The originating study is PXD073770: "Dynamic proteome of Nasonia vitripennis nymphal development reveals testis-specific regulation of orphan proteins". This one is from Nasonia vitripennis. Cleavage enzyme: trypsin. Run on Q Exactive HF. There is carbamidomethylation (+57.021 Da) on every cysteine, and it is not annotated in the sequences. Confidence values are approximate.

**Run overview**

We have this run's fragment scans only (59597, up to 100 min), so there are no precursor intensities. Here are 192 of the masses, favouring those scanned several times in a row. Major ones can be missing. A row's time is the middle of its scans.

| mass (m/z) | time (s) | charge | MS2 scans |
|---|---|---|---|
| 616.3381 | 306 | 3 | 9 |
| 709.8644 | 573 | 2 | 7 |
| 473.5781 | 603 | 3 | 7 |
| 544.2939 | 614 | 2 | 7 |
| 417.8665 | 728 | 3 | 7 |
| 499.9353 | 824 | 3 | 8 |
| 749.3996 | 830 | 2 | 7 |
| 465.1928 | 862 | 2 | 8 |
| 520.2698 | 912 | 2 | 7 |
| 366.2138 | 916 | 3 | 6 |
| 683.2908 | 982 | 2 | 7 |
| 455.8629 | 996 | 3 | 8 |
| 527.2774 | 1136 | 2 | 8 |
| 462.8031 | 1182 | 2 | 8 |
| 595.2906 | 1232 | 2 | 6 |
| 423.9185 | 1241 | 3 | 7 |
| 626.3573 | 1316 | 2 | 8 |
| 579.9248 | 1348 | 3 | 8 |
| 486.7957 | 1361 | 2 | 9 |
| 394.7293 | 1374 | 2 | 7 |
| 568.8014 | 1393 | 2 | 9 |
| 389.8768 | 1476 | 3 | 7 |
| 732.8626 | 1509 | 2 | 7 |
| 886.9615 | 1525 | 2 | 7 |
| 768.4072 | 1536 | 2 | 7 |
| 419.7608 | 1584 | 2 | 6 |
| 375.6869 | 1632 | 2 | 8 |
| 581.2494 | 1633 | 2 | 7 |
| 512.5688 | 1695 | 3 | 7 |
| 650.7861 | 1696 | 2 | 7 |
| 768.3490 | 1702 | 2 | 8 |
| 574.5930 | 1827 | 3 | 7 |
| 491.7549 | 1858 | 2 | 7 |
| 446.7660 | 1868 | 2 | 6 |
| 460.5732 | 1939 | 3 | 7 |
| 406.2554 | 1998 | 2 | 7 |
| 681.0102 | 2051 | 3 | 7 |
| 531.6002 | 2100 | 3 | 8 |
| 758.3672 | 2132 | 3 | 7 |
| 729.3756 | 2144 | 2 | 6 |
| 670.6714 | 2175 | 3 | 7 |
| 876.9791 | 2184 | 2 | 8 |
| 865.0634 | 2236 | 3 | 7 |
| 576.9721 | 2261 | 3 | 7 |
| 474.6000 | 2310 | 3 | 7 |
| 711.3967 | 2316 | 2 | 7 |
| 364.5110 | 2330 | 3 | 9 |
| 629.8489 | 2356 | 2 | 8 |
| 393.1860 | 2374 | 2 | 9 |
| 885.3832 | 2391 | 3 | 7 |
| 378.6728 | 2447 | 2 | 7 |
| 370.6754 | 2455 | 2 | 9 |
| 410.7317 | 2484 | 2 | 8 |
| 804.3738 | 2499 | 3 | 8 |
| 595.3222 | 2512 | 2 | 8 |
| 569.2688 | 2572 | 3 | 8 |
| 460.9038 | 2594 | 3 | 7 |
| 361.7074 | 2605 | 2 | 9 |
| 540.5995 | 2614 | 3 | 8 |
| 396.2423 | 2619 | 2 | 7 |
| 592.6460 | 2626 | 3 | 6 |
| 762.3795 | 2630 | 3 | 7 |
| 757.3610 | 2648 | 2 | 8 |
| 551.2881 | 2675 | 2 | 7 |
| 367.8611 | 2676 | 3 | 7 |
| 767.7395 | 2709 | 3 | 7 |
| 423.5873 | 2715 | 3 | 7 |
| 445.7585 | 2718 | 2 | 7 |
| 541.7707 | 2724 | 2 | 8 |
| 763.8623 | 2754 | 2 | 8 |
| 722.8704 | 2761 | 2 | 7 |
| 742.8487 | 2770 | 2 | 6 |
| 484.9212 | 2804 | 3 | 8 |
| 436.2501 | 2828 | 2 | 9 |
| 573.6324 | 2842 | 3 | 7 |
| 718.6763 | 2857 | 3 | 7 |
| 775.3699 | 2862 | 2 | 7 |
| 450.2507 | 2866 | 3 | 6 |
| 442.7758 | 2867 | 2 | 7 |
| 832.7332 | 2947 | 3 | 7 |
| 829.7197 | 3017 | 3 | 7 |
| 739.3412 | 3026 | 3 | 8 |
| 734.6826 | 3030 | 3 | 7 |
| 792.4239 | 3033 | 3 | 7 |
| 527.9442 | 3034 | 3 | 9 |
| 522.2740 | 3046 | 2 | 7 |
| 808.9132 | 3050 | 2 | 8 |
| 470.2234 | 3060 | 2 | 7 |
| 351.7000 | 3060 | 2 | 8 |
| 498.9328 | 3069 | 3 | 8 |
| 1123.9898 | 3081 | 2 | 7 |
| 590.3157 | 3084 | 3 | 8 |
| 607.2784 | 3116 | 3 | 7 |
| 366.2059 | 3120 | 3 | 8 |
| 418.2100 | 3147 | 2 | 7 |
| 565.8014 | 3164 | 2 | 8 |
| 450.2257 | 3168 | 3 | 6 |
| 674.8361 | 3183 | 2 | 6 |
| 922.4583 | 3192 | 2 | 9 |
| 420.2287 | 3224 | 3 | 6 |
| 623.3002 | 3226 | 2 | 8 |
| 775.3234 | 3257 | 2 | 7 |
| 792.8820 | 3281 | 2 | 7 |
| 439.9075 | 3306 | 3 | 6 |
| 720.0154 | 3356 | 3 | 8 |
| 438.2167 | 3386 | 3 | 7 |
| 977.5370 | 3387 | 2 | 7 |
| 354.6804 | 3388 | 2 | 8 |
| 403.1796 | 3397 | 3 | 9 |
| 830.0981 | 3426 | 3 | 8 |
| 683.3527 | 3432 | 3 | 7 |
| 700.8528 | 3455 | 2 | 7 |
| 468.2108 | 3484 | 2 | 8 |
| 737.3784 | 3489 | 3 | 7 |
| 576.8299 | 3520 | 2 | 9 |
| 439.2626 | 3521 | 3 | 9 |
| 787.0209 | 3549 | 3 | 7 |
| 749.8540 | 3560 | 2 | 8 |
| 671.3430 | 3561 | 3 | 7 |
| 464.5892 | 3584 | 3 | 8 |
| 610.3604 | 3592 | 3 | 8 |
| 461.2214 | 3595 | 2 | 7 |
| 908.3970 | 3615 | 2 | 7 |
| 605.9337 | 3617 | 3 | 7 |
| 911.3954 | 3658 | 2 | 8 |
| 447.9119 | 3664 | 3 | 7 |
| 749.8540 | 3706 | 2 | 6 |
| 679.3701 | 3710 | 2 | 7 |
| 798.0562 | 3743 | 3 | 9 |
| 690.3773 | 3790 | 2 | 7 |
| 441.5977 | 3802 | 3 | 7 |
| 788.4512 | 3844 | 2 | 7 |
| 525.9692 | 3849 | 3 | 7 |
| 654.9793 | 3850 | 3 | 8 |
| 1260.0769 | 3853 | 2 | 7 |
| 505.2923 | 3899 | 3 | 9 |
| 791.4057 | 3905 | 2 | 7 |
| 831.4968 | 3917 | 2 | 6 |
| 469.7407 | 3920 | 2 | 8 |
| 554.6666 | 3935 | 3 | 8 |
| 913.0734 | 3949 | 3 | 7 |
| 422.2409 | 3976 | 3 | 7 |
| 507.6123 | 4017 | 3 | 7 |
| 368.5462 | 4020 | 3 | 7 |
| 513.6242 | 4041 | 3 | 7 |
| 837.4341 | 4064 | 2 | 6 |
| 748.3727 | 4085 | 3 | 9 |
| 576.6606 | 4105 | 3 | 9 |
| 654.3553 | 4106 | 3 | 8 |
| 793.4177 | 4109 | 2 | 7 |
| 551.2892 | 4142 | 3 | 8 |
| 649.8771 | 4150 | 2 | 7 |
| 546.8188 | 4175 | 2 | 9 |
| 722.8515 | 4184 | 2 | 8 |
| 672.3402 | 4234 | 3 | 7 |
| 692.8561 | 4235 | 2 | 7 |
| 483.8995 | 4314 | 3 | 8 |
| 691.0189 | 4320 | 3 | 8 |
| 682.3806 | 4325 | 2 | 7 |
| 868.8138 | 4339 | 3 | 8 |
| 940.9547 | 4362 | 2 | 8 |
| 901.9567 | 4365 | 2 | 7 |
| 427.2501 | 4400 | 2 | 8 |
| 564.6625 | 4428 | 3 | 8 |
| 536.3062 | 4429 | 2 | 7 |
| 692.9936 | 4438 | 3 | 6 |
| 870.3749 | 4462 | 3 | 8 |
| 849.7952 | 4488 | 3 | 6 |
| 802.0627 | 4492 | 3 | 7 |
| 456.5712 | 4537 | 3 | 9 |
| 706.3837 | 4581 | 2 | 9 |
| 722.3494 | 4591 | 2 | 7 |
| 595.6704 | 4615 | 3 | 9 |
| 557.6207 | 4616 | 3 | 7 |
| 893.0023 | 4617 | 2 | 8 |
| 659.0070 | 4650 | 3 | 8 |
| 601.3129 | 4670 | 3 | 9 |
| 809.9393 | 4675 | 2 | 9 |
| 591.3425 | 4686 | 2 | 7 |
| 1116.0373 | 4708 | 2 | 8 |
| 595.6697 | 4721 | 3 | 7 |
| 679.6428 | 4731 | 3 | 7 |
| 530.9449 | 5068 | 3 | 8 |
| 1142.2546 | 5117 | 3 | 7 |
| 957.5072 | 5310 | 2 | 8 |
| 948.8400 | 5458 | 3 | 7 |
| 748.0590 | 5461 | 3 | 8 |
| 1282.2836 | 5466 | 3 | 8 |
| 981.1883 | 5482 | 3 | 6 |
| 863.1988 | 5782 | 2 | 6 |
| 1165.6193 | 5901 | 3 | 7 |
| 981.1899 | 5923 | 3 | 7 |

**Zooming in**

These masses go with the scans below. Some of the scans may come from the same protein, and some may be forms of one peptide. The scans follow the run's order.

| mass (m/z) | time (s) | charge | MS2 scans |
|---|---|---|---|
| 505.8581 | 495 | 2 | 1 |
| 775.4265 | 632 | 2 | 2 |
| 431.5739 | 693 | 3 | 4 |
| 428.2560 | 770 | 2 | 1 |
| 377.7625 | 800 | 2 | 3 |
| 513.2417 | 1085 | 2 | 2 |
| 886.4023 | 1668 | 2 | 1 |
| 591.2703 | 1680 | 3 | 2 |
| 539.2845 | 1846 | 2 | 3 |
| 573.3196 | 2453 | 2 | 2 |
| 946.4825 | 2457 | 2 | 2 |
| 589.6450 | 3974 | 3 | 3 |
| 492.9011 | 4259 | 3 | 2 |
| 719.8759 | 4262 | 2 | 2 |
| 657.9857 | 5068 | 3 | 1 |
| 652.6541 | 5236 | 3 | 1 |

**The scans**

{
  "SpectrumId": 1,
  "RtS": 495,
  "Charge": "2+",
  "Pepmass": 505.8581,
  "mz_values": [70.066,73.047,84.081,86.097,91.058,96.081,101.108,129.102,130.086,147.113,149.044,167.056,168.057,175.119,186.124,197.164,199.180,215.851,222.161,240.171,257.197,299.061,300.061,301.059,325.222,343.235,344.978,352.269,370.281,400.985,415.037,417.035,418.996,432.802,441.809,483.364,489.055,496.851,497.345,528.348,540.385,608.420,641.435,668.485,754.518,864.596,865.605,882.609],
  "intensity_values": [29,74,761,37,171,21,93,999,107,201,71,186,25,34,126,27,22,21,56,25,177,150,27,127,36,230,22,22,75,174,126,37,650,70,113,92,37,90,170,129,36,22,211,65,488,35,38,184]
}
Peak labels: [(147.113, "y1"), (343.235, "y3"), (528.348, "y5"), (641.435, "y6"), (754.518, "y7"), (882.609, "y8"), (441.809, "y8++"), (257.197, "b2"), (370.281, "b3"), (483.364, "b4"), (540.385, "b5"), (668.485, "b6"), (864.596, "b8"), (432.802, "b8++"), (129.102, "y1-H2O"), (130.086, "y1-NH3"), (325.222, "y3-H2O"), (240.171, "b2-NH3"), (352.269, "b3-H2O"), (101.108, "a1"), (496.851, "precursor-H2O++"), (497.345, "precursor-NH3++"), (70.066, "imm(P)"), (84.081, "imm(K-NH3)"), (86.097, "imm(L/I)"), (865.605, "b8 M+1")]
Rank 1: KKLIGKPVK, firm, 99%
Protein: Staphylococcal nuclease domain-containing protein 1 (A0A7M7H6T8)

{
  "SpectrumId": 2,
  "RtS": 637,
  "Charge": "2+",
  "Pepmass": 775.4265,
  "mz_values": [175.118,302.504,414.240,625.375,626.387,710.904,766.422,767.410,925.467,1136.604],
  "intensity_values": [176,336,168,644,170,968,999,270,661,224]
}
Peak labels: [(175.118, "y1"), (625.375, "y6"), (1136.604, "y11"), (710.904, "y13++"), (414.240, "b3"), (925.467, "b8"), (766.422, "precursor-H2O++")]
Rank 1: EKRPLGEDGKPPAR, good, 90%
Protein: Staphylococcal nuclease domain-containing protein 1 (A0A7M7H6T8)

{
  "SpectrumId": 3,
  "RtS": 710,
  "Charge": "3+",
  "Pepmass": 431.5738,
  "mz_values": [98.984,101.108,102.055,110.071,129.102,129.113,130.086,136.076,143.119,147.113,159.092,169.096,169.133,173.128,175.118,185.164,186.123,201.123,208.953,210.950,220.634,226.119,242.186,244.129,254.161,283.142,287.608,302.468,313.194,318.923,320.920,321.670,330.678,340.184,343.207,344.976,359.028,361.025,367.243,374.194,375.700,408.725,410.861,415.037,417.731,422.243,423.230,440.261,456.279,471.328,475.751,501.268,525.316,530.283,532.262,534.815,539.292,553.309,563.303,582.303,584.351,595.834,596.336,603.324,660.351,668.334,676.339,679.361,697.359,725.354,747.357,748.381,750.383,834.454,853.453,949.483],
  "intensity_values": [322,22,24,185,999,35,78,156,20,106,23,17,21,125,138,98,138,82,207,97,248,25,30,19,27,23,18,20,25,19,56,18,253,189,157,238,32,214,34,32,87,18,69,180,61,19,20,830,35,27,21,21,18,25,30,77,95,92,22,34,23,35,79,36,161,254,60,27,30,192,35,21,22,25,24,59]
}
Peak labels: [(175.118, "y1"), (343.207, "y3"), (440.261, "y4"), (220.634, "y4++"), (313.194, "y6++"), (254.161, "b2"), (367.243, "b3"), (553.309, "b5"), (668.334, "b6"), (725.354, "b7"), (853.453, "b8"), (475.751, "b9++"), (423.230, "y4-NH3"), (129.113, "a1"), (525.316, "a5"), (697.359, "a7"), (101.108, "imm(K)"), (102.055, "imm(E)")]
Rank 1: RPLGEDGKPPAR, firm, 99%
Protein: Staphylococcal nuclease domain-containing protein 1 (A0A7M7H6T8)

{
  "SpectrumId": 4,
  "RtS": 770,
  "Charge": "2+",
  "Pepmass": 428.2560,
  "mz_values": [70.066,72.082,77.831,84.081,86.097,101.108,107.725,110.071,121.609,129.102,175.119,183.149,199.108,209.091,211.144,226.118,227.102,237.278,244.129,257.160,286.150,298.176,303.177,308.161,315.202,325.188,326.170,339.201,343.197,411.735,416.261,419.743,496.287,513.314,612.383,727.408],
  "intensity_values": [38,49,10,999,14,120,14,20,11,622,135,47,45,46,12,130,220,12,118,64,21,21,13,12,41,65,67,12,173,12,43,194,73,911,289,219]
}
Peak labels: [(175.119, "y1"), (303.177, "y2"), (416.261, "y3"), (513.314, "y4"), (257.160, "y4++"), (612.383, "y5"), (727.408, "y6"), (244.129, "b2"), (343.197, "b3"), (286.150, "y2-NH3"), (496.287, "y4-NH3"), (226.118, "b2-H2O"), (227.102, "b2-NH3"), (325.188, "b3-H2O"), (326.170, "b3-NH3"), (101.108, "a1"), (315.202, "a3"), (419.743, "precursor-NH3++"), (183.149, "internal PL-CO"), (211.144, "internal PL"), (339.201, "internal PLQ"), (70.066, "imm(P)"), (72.082, "imm(V)"), (84.081, "imm(K-NH3)"), (86.097, "imm(L/I)")]
Rank 1: KDVPLQR, firm, 99%
Protein: Staphylococcal nuclease domain-containing protein 1 (A0A7M7H6T8)

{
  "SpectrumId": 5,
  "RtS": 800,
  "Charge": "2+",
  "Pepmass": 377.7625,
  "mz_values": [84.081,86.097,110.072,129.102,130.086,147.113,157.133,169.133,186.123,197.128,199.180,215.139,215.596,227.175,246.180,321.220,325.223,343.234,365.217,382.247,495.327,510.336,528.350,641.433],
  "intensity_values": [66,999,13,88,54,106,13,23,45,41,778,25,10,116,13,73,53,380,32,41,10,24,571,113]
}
Compared with scan 1, this peptide measures about 256.19 Da lighter. The peaks in common include scan 1's y1, y3, y5 and y6. Shifted by that mass: that scan's b4 to 227.175 (b2 here).
Peak labels: [(147.113, "y1"), (246.180, "y2"), (343.234, "y3"), (528.350, "y5"), (641.433, "y6"), (321.220, "y6++"), (227.175, "b2"), (129.102, "y1-H2O"), (130.086, "y1-NH3"), (325.223, "y3-H2O"), (199.180, "a2"), (169.133, "internal PV-CO"), (186.123, "internal GK"), (197.128, "internal PV"), (382.247, "internal GKPV"), (84.081, "imm(K-NH3)"), (86.097, "imm(L/I)")]
Rank 1: LIGKPVK, firm, 98%
Protein: Staphylococcal nuclease domain-containing protein 1 (A0A7M7H6T8)

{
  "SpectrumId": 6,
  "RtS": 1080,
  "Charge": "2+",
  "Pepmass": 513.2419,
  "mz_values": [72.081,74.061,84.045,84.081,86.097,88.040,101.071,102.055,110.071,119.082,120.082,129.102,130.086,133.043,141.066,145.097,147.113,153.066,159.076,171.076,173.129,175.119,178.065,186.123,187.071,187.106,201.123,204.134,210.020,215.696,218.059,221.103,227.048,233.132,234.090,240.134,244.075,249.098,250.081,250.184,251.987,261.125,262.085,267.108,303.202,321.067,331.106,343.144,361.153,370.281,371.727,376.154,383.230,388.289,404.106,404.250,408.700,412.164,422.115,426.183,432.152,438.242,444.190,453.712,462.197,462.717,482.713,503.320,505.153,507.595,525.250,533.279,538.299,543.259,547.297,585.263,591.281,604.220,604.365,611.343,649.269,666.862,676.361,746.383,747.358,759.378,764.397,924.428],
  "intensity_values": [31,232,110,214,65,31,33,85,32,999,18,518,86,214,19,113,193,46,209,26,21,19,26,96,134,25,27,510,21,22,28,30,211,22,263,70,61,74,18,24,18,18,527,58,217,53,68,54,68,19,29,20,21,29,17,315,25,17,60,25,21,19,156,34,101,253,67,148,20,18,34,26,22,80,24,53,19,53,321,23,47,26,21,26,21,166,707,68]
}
Peak labels: [(147.113, "y1"), (204.134, "y2"), (303.202, "y3"), (404.250, "y4"), (503.320, "y5"), (604.365, "y6"), (764.397, "y7"), (924.428, "y8"), (462.717, "y8++"), (262.085, "b2"), (422.115, "b3"), (129.102, "y1-H2O"), (130.086, "y1-NH3"), (186.123, "y2-H2O"), (187.106, "y2-NH3"), (746.383, "y7-H2O"), (453.712, "y8-H2O++"), (244.075, "b2-H2O"), (404.106, "b3-H2O"), (505.153, "b4-H2O"), (604.220, "b5-H2O"), (74.061, "a1"), (234.090, "a2"), (173.129, "internal TV-CO"), (201.123, "internal TV"), (321.067, "internal CC"), (343.144, "internal CTV-H2O"), (361.153, "internal CTV"), (72.081, "imm(V)"), (84.081, "imm(K-NH3)"), (133.043, "imm(C(cam))")]
Rank 1: TCCTVTVGK, firm, 99%
Protein: Staphylococcal nuclease domain-containing protein 1 (A0A7M7H6T8)

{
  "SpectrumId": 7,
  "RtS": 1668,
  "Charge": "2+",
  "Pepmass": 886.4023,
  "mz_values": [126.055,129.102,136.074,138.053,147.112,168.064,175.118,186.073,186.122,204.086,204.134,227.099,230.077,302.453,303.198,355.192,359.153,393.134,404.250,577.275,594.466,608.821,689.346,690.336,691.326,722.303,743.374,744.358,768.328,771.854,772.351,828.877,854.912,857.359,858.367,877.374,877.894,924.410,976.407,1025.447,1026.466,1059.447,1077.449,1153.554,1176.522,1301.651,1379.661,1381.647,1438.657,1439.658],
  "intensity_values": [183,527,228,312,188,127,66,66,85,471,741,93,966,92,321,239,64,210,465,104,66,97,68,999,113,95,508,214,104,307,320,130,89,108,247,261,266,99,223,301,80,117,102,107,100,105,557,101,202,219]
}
Relative to scan 6, this peptide measures about 746.32 Da heavier. Recurring here: that scan's y1, y2, y3, y4 and y8.
Peak labels: [(147.112, "y1"), (204.134, "y2"), (303.198, "y3"), (404.250, "y4"), (924.410, "y8"), (1025.447, "y9"), (1153.554, "y10"), (577.275, "y10++"), (1379.661, "y12"), (690.336, "y12++"), (771.854, "y13++"), (828.877, "y14++"), (230.077, "b2"), (393.134, "b3"), (129.102, "y1-H2O"), (186.122, "y2-H2O"), (877.374, "precursor-H2O++"), (877.894, "precursor-NH3++"), (227.099, "internal PE"), (355.192, "internal PEK"), (136.074, "imm(Y)"), (772.351, "y13++ M+1")]
Rank 1: DNYPEKTCCTVTVGK, firm, 99%
Protein: Staphylococcal nuclease domain-containing protein 1 (A0A7M7H6T8)

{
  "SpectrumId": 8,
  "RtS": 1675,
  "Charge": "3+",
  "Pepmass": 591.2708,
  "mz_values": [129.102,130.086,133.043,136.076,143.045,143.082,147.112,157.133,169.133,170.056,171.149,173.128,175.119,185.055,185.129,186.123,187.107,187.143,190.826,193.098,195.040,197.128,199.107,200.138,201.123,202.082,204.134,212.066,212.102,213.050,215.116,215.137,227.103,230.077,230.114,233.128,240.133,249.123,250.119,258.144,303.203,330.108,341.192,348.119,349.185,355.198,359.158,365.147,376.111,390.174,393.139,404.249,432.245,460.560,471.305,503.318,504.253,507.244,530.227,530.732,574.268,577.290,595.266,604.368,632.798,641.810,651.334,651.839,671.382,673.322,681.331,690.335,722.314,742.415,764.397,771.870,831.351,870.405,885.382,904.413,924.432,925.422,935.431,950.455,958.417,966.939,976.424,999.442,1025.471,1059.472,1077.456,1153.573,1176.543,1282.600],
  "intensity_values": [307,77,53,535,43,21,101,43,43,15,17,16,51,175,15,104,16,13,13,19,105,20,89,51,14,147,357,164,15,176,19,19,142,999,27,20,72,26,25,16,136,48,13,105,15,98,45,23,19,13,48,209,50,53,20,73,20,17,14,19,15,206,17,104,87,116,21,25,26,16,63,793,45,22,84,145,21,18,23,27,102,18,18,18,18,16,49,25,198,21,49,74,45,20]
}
The same neutral mass as scan 7, at another charge and at about the same time. Shared peaks include scan 7's y1, y2, y3, y4, y10, y10++, y12++ and y13++.
Peak labels: [(147.112, "y1"), (204.134, "y2"), (303.203, "y3"), (404.249, "y4"), (503.318, "y5"), (604.368, "y6"), (764.397, "y7"), (924.432, "y8"), (1025.471, "y9"), (1153.573, "y10"), (577.290, "y10++"), (1282.600, "y11"), (641.810, "y11++"), (690.335, "y12++"), (460.560, "y12+++"), (771.870, "y13++"), (230.077, "b2"), (393.139, "b3"), (129.102, "y1-H2O"), (130.086, "y1-NH3"), (186.123, "y2-H2O"), (187.107, "y2-NH3"), (632.798, "y11-H2O++"), (681.331, "y12-H2O++"), (212.066, "b2-H2O"), (213.050, "b2-NH3"), (376.111, "b3-NH3"), (831.351, "b7-NH3"), (202.082, "a2"), (365.147, "a3"), (173.128, "internal TV-CO"), (199.107, "internal PE-CO"), (201.123, "internal TV"), (227.103, "internal PE"), (240.133, "internal EK-H2O"), (258.144, "internal EK"), (355.198, "internal PEK"), (133.043, "imm(C(cam))"), (136.076, "imm(Y)")]
Rank 1: DNYPEKTCCTVTVGK, firm, 99%
Protein: Staphylococcal nuclease domain-containing protein 1 (A0A7M7H6T8)

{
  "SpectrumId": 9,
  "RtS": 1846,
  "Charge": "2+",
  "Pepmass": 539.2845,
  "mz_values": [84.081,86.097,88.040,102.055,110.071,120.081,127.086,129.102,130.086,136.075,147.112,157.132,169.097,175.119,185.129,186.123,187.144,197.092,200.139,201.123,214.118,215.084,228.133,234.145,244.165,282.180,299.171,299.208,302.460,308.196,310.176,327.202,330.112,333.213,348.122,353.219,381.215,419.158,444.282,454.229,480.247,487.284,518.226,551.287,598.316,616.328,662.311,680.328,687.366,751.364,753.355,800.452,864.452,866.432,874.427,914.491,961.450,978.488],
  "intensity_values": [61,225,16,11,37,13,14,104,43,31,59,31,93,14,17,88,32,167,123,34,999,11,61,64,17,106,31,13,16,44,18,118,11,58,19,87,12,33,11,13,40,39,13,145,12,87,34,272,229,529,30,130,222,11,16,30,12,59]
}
Peak labels: [(147.112, "y1"), (234.145, "y2"), (333.213, "y3"), (480.247, "y4"), (551.287, "y5"), (680.328, "y6"), (751.364, "y7"), (864.452, "y8"), (978.488, "y9"), (214.118, "b2"), (327.202, "b3"), (598.316, "b6"), (129.102, "y1-H2O"), (130.086, "y1-NH3"), (487.284, "y5-CH4SO"), (616.328, "y6-CH4SO"), (662.311, "y6-H2O"), (687.366, "y7-CH4SO"), (800.452, "y8-CH4SO"), (914.491, "y9-CH4SO"), (197.092, "b2-NH3"), (310.176, "b3-NH3"), (381.215, "b4-NH3"), (186.123, "a2"), (299.208, "a3"), (157.132, "internal IA-CO"), (185.129, "internal IA"), (200.139, "internal NI-CO"), (228.133, "internal NI"), (299.171, "internal NIA"), (330.112, "internal EAM(ox)-H2O"), (348.122, "internal EAM(ox)"), (419.158, "internal AEAM(ox)"), (84.081, "imm(K-NH3)"), (86.097, "imm(L/I)"), (102.055, "imm(E)")]
Rank 1: VNIAEAM(ox)VSK, firm, 99%
Protein: Staphylococcal nuclease domain-containing protein 1 (A0A7M7H6T8)

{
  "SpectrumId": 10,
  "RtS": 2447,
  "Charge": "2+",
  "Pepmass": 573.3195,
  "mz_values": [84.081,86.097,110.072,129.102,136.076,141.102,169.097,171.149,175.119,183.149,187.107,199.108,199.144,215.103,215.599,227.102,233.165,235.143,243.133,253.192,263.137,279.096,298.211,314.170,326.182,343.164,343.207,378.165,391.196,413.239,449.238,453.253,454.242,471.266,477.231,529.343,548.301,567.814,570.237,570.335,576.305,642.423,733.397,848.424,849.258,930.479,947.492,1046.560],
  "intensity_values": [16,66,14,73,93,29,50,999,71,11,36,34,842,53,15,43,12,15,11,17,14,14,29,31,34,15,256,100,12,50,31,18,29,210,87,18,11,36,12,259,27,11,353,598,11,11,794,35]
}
Peak labels: [(175.119, "y1"), (343.207, "y3"), (471.266, "y4"), (570.335, "y5"), (733.397, "y6"), (848.424, "y7"), (947.492, "y8"), (1046.560, "y9"), (199.144, "b2"), (298.211, "b3"), (413.239, "b4"), (576.305, "b5"), (326.182, "y3-NH3"), (453.253, "y4-H2O"), (454.242, "y4-NH3"), (171.149, "a2"), (141.102, "internal PA-CO"), (169.097, "internal PA"), (187.107, "internal VD-CO"), (215.103, "internal VD"), (235.143, "internal YV-CO"), (263.137, "internal YV"), (279.096, "internal DY"), (314.170, "internal VVD"), (378.165, "internal VDY"), (391.196, "internal YVQ"), (477.231, "internal VVDY"), (136.076, "imm(Y)")]
Rank 1: VVVDYVQPAR, firm, 99%
Protein: Staphylococcal nuclease domain-containing protein 1 (A0A7M7H6T8)

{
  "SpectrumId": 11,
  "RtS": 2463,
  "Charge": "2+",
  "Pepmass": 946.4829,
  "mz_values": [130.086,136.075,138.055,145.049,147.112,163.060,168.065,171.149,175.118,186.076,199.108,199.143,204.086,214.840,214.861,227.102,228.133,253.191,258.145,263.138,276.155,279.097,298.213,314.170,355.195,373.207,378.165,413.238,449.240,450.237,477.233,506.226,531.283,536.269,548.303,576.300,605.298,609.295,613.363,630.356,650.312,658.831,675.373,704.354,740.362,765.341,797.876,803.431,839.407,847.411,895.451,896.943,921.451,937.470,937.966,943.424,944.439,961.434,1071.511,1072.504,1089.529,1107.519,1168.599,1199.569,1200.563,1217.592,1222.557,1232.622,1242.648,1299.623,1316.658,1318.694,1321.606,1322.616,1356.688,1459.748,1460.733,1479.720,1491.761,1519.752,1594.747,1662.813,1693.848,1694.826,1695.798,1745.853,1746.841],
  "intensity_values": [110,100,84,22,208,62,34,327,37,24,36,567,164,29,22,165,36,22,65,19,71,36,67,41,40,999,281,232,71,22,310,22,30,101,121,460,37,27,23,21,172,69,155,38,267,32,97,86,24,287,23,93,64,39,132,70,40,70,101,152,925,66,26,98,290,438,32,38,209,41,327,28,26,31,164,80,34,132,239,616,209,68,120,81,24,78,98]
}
Relative to scan 10, the neutral mass is about 746.33 Da heavier. The peaks in common include that scan's b2, b3, b4 and b5. Moved by the same mass: scan 10's y3 to 1089.529 (y9 here), y4 to 1217.592 (y10 here), y5 to 1316.658 (y11 here), y6 to 1479.720 (y12 here), y7 to 1594.747 (y13 here).
Peak labels: [(147.112, "y1"), (276.155, "y2"), (373.207, "y3"), (536.269, "y4"), (650.312, "y5"), (765.341, "y6"), (1089.529, "y9"), (1217.592, "y10"), (609.295, "y10++"), (1316.658, "y11"), (658.831, "y11++"), (1479.720, "y12"), (740.362, "y12++"), (1594.747, "y13"), (797.876, "y13++"), (847.411, "y14++"), (896.943, "y15++"), (199.143, "b2"), (298.213, "b3"), (413.238, "b4"), (576.300, "b5"), (675.373, "b6"), (803.431, "b7"), (1242.648, "b11"), (1356.688, "b12"), (1519.752, "b13"), (1745.853, "b15"), (130.086, "y1-NH3"), (258.145, "y2-H2O"), (355.195, "y3-H2O"), (1071.511, "y9-H2O"), (1072.504, "y9-NH3"), (1199.569, "y10-H2O"), (1200.563, "y10-NH3"), (1299.623, "y11-NH3"), (171.149, "a2"), (548.303, "a5"), (1491.761, "a13"), (937.470, "precursor-H2O++"), (937.966, "precursor-NH3++"), (199.108, "internal PE-CO"), (227.102, "internal PE"), (228.133, "internal VQ"), (263.138, "internal YV"), (279.097, "internal DY"), (314.170, "internal VVD"), (378.165, "internal VDY"), (477.233, "internal VVDY"), (506.226, "internal DYVQ"), (136.075, "imm(Y)")]
Rank 1: VVVDYVQPARDNYPEK, firm, 99%
Protein: Staphylococcal nuclease domain-containing protein 1 (A0A7M7H6T8)

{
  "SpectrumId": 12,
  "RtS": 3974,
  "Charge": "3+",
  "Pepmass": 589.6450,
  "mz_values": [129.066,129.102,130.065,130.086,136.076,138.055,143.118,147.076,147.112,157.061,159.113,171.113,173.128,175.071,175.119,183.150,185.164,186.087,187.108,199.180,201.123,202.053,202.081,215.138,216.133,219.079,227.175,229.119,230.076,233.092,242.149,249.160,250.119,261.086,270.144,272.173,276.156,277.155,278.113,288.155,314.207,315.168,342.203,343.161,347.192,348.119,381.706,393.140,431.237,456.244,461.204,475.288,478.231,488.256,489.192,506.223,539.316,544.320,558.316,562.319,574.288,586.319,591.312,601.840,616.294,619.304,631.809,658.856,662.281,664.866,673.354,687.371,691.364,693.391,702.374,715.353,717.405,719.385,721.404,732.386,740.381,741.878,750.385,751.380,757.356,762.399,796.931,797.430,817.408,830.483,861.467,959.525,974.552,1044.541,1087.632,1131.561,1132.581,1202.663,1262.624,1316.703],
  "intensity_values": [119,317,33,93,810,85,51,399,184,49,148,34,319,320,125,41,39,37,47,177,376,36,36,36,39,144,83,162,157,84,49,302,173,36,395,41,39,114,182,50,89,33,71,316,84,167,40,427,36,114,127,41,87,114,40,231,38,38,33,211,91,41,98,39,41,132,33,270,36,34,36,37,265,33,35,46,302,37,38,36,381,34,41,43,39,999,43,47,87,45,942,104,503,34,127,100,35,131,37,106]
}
Peak labels: [(147.112, "y1"), (276.156, "y2"), (347.192, "y3"), (475.288, "y4"), (562.319, "y5"), (691.364, "y6"), (762.399, "y7"), (381.706, "y7++"), (861.467, "y8"), (431.237, "y8++"), (974.552, "y9"), (1087.632, "y10"), (544.320, "y10++"), (1202.663, "y11"), (601.840, "y11++"), (1316.703, "y12"), (658.856, "y12++"), (740.381, "y13++"), (796.931, "y14++"), (175.071, "b2"), (288.155, "b3"), (129.102, "y1-H2O"), (130.086, "y1-NH3"), (673.354, "y6-H2O"), (157.061, "b2-H2O"), (270.144, "b3-H2O"), (662.281, "b6-H2O"), (147.076, "a2"), (143.118, "internal VA-CO"), (171.113, "internal VA"), (173.128, "internal SL-CO"), (199.180, "internal LL-CO"), (201.123, "internal SL"), (202.081, "internal ND-CO"), (216.133, "internal SK"), (227.175, "internal LL"), (229.119, "internal DL"), (230.076, "internal ND"), (249.160, "internal LY-CO"), (277.155, "internal LY"), (342.203, "internal DLL"), (343.161, "internal NDL"), (456.244, "internal NDLL"), (478.231, "internal SLYN"), (136.076, "imm(Y)"), (797.430, "y14++ M+1")]
Rank 1: SSLYNDLLVAESKAEK, firm, 99%
Protein: Staphylococcal nuclease domain-containing protein 1 (A0A7M7H6T8)
Further peaks fit a co-eluting peptide: NYDIMSNIDYYTKK [z=3] - b2 278.113, b3 393.140, b4 506.223, y4 539.316, y6 817.408, y8 1044.541, y9 1131.561

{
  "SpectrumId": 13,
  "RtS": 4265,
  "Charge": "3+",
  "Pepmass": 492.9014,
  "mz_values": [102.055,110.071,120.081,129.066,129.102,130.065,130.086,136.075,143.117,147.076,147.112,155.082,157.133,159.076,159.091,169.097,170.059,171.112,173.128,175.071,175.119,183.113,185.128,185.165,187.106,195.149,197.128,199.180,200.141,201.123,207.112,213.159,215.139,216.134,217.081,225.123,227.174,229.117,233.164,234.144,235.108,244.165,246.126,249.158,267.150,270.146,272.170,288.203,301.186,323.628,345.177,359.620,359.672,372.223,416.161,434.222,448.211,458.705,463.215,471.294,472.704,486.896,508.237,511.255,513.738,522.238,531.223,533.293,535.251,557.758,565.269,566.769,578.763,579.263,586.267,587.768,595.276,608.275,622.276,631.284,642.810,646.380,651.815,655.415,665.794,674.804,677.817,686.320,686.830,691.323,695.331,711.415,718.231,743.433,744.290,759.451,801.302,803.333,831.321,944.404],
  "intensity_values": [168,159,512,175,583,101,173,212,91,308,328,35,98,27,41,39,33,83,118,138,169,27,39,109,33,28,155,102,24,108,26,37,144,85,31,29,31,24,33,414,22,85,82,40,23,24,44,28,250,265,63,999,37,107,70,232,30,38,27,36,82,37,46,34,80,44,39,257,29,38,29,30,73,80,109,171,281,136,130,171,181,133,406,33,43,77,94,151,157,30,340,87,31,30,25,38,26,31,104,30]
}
Compared with scan 12, the neutral mass is about 290.23 Da lighter. The peaks in common include that scan's b2 and y1. Moved by the same mass, divided by the ion's charge: that scan's y12++ to 513.738 (y9++ here), y13++ to 595.276 (y10++ here), y14++ to 651.815 (y11++ here).
Peak labels: [(147.112, "y1"), (234.144, "y2"), (434.222, "y4"), (533.293, "y5"), (267.150, "y5++"), (646.380, "y6"), (759.451, "y7"), (513.738, "y9++"), (595.276, "y10++"), (651.815, "y11++"), (695.331, "y12++"), (175.071, "b2"), (565.269, "b5"), (718.231, "b6"), (831.321, "b7"), (944.404, "b8"), (129.102, "y1-H2O"), (130.086, "y1-NH3"), (216.134, "y2-H2O"), (345.177, "y3-H2O"), (448.211, "y8-NH3++"), (586.267, "y10-H2O++"), (642.810, "y11-H2O++"), (686.320, "y12-H2O++"), (686.830, "y12-NH3++"), (270.146, "b3-H2O"), (147.076, "a2"), (486.896, "precursor-H2O+++"), (102.055, "imm(E)"), (136.075, "imm(Y)")]
Rank 1: SSLYNDLLVAESK with a calcium ion in place of two protons (+37.947 Da); the site is not settled, good, 90%
Protein: Staphylococcal nuclease domain-containing protein 1 (A0A7M7H6T8)

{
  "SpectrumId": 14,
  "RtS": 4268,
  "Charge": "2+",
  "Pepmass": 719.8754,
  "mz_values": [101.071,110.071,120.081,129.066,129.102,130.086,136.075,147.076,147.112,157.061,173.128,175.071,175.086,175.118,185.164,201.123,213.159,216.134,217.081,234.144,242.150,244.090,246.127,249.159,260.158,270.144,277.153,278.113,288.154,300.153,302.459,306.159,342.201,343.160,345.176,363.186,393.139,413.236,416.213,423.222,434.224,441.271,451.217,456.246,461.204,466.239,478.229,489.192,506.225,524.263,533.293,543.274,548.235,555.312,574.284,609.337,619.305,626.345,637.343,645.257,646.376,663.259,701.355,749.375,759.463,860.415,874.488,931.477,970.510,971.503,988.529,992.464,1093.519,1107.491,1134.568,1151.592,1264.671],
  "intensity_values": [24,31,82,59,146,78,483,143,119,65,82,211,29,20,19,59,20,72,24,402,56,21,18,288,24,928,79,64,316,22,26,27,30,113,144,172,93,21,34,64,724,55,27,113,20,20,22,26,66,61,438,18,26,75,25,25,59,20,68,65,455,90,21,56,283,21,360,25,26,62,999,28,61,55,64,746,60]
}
Compared with scan 13, this peptide measures about 37.95 Da lighter. Shared peaks include that scan's b2, y1, y2, y4, y5, y6 and y7.
Peak labels: [(147.112, "y1"), (234.144, "y2"), (363.186, "y3"), (434.224, "y4"), (533.293, "y5"), (646.376, "y6"), (759.463, "y7"), (874.488, "y8"), (988.529, "y9"), (1151.592, "y10"), (1264.671, "y11"), (175.071, "b2"), (288.154, "b3"), (451.217, "b4"), (129.102, "y1-H2O"), (130.086, "y1-NH3"), (216.134, "y2-H2O"), (345.176, "y3-H2O"), (416.213, "y4-H2O"), (970.510, "y9-H2O"), (971.503, "y9-NH3"), (1134.568, "y10-NH3"), (157.061, "b2-H2O"), (270.144, "b3-H2O"), (548.235, "b5-NH3"), (663.259, "b6-NH3"), (147.076, "a2"), (260.158, "a3"), (423.222, "a4"), (173.128, "internal SL-CO"), (185.164, "internal LV-CO"), (201.123, "internal SL"), (213.159, "internal LV"), (217.081, "internal ES"), (249.159, "internal LY-CO"), (277.153, "internal LY"), (278.113, "internal YN"), (300.153, "internal VAE"), (342.201, "internal DLL"), (343.160, "internal NDL"), (393.139, "internal YND"), (413.236, "internal LVAE"), (441.271, "internal DLLV"), (456.246, "internal NDLL"), (478.229, "internal SLYN"), (506.225, "internal LYND"), (136.075, "imm(Y)")]
Rank 1: SSLYNDLLVAESK, firm, 99%
Protein: Staphylococcal nuclease domain-containing protein 1 (A0A7M7H6T8)

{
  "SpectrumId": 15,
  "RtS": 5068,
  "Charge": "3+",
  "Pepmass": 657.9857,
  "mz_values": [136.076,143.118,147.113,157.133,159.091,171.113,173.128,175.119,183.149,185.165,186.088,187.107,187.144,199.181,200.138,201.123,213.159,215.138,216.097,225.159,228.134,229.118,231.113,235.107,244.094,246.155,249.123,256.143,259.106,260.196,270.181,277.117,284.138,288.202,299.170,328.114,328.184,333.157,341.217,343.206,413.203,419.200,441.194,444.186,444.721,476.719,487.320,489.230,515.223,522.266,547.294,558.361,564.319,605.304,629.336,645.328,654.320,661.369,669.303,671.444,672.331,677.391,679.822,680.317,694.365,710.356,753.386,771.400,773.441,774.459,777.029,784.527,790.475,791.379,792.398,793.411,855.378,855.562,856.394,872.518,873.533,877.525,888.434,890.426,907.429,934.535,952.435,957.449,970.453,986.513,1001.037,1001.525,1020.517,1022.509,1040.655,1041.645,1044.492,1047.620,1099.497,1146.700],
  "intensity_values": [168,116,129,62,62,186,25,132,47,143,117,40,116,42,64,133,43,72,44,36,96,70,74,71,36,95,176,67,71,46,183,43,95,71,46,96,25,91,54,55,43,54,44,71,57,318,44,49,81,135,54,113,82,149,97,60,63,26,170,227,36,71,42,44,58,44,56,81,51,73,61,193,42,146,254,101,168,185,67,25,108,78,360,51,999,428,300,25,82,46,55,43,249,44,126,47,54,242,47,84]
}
Peak labels: [(175.119, "y1"), (246.155, "y2"), (522.266, "y4"), (669.303, "y5"), (855.378, "y6"), (952.435, "y7"), (476.719, "y7++"), (419.200, "b3"), (629.336, "b5"), (792.398, "b6"), (907.429, "b7"), (1020.517, "b8"), (605.304, "y5-CH4SO"), (791.379, "y6-CH4SO"), (888.434, "y7-CH4SO"), (444.721, "y7-CH4SO++"), (1001.525, "y8-CH4SO"), (235.107, "a2"), (489.230, "internal PLYD"), (136.076, "imm(Y)"), (159.091, "imm(W)")]
Rank 1: DFRPLYDIPWM(ox)FEAR, firm, 99%
Protein: Staphylococcal nuclease domain-containing protein 1 (A0A7M7H6T8)
Further peaks fit a co-eluting peptide: EFGQAILANILK [z=2] - y1 147.113, y2 260.196, b2 277.117, y4 487.320, y5 558.361, y6 671.444, y7 784.527, y8 855.562

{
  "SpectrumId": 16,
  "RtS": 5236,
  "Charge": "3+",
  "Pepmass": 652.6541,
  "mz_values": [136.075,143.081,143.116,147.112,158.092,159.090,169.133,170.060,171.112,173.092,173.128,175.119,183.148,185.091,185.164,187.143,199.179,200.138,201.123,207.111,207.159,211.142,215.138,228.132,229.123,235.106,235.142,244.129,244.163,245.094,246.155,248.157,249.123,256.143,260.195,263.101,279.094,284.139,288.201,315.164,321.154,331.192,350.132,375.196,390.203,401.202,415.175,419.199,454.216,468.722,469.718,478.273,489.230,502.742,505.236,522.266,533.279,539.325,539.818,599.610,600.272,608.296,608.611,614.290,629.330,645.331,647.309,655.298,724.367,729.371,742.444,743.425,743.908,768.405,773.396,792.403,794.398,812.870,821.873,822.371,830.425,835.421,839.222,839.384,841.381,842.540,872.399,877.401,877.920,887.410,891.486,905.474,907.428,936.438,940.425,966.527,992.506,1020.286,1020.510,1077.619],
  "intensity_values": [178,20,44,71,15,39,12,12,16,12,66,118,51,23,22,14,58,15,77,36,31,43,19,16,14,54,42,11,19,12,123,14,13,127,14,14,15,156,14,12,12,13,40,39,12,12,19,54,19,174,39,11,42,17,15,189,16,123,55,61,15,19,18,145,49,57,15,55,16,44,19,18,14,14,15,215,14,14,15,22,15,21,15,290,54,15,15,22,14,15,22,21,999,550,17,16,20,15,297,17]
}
Compared with scan 15, this peptide measures about 15.99 Da lighter. Shared peaks include scan 15's b3, b6, b7, b8, y1, y2 and y4. Shifted by that mass, divided by the ion's charge: scan 15's y6 to 839.384, y7 to 936.438, y7++ to 468.722.
Peak labels: [(175.119, "y1"), (246.155, "y2"), (375.196, "y3"), (522.266, "y4"), (839.384, "y6"), (936.438, "y7"), (468.722, "y7++"), (263.101, "b2"), (419.199, "b3"), (792.403, "b6"), (907.428, "b7"), (454.216, "b7++"), (1020.510, "b8"), (158.092, "y1-NH3"), (505.236, "y4-NH3"), (655.298, "y10-H2O++"), (245.094, "b2-H2O"), (235.106, "a2"), (183.148, "internal PL-CO"), (211.142, "internal PL"), (256.143, "internal PW-CO"), (279.094, "internal YD"), (284.139, "internal PW"), (489.230, "internal PLYD"), (136.075, "imm(Y)"), (159.090, "imm(W)")]
Rank 1: DFRPLYDIPWMFEAR, firm, 99%
Protein: Staphylococcal nuclease domain-containing protein 1 (A0A7M7H6T8)

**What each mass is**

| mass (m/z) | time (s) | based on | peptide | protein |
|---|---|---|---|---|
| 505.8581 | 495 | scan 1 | KKLIGKPVK | Staphylococcal nuclease domain-containing protein 1 (A0A7M7H6T8) |
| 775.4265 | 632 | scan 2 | EKRPLGEDGKPPAR | Staphylococcal nuclease domain-containing protein 1 (A0A7M7H6T8) |
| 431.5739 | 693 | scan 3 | RPLGEDGKPPAR | Staphylococcal nuclease domain-containing protein 1 (A0A7M7H6T8) |
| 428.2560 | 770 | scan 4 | KDVPLQR | Staphylococcal nuclease domain-containing protein 1 (A0A7M7H6T8) |
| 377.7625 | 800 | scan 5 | LIGKPVK | Staphylococcal nuclease domain-containing protein 1 (A0A7M7H6T8) |
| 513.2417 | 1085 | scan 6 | TCCTVTVGK | Staphylococcal nuclease domain-containing protein 1 (A0A7M7H6T8) |
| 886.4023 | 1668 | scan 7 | DNYPEKTCCTVTVGK | Staphylococcal nuclease domain-containing protein 1 (A0A7M7H6T8) |
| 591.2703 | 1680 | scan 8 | DNYPEKTCCTVTVGK | Staphylococcal nuclease domain-containing protein 1 (A0A7M7H6T8) |
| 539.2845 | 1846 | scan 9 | VNIAEAM(ox)VSK | Staphylococcal nuclease domain-containing protein 1 (A0A7M7H6T8) |
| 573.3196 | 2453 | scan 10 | VVVDYVQPAR | Staphylococcal nuclease domain-containing protein 1 (A0A7M7H6T8) |
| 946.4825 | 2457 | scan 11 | VVVDYVQPARDNYPEK | Staphylococcal nuclease domain-containing protein 1 (A0A7M7H6T8) |
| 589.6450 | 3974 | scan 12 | SSLYNDLLVAESKAEK | Staphylococcal nuclease domain-containing protein 1 (A0A7M7H6T8) |
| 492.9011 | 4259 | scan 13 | SSLYNDLLVAESK, carrying a calcium ion in place of two protons (+37.947 Da) at an undetermined site | Staphylococcal nuclease domain-containing protein 1 (A0A7M7H6T8) |
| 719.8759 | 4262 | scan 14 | SSLYNDLLVAESK | Staphylococcal nuclease domain-containing protein 1 (A0A7M7H6T8) |
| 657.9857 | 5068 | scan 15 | DFRPLYDIPWM(ox)FEAR | Staphylococcal nuclease domain-containing protein 1 (A0A7M7H6T8) |
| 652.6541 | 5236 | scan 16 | DFRPLYDIPWMFEAR | Staphylococcal nuclease domain-containing protein 1 (A0A7M7H6T8) |

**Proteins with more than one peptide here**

- Scans 1, 2, 3, 4, 5, 6, 7, 8, 9, 10, 11, 12, 13, 14, 15 and 16: 13 peptides of Staphylococcal nuclease domain-containing protein 1 (A0A7M7H6T8). These scans cover residues 370-383, 386-400, 405-448, 464-479 and 488-494 of its 905 residues.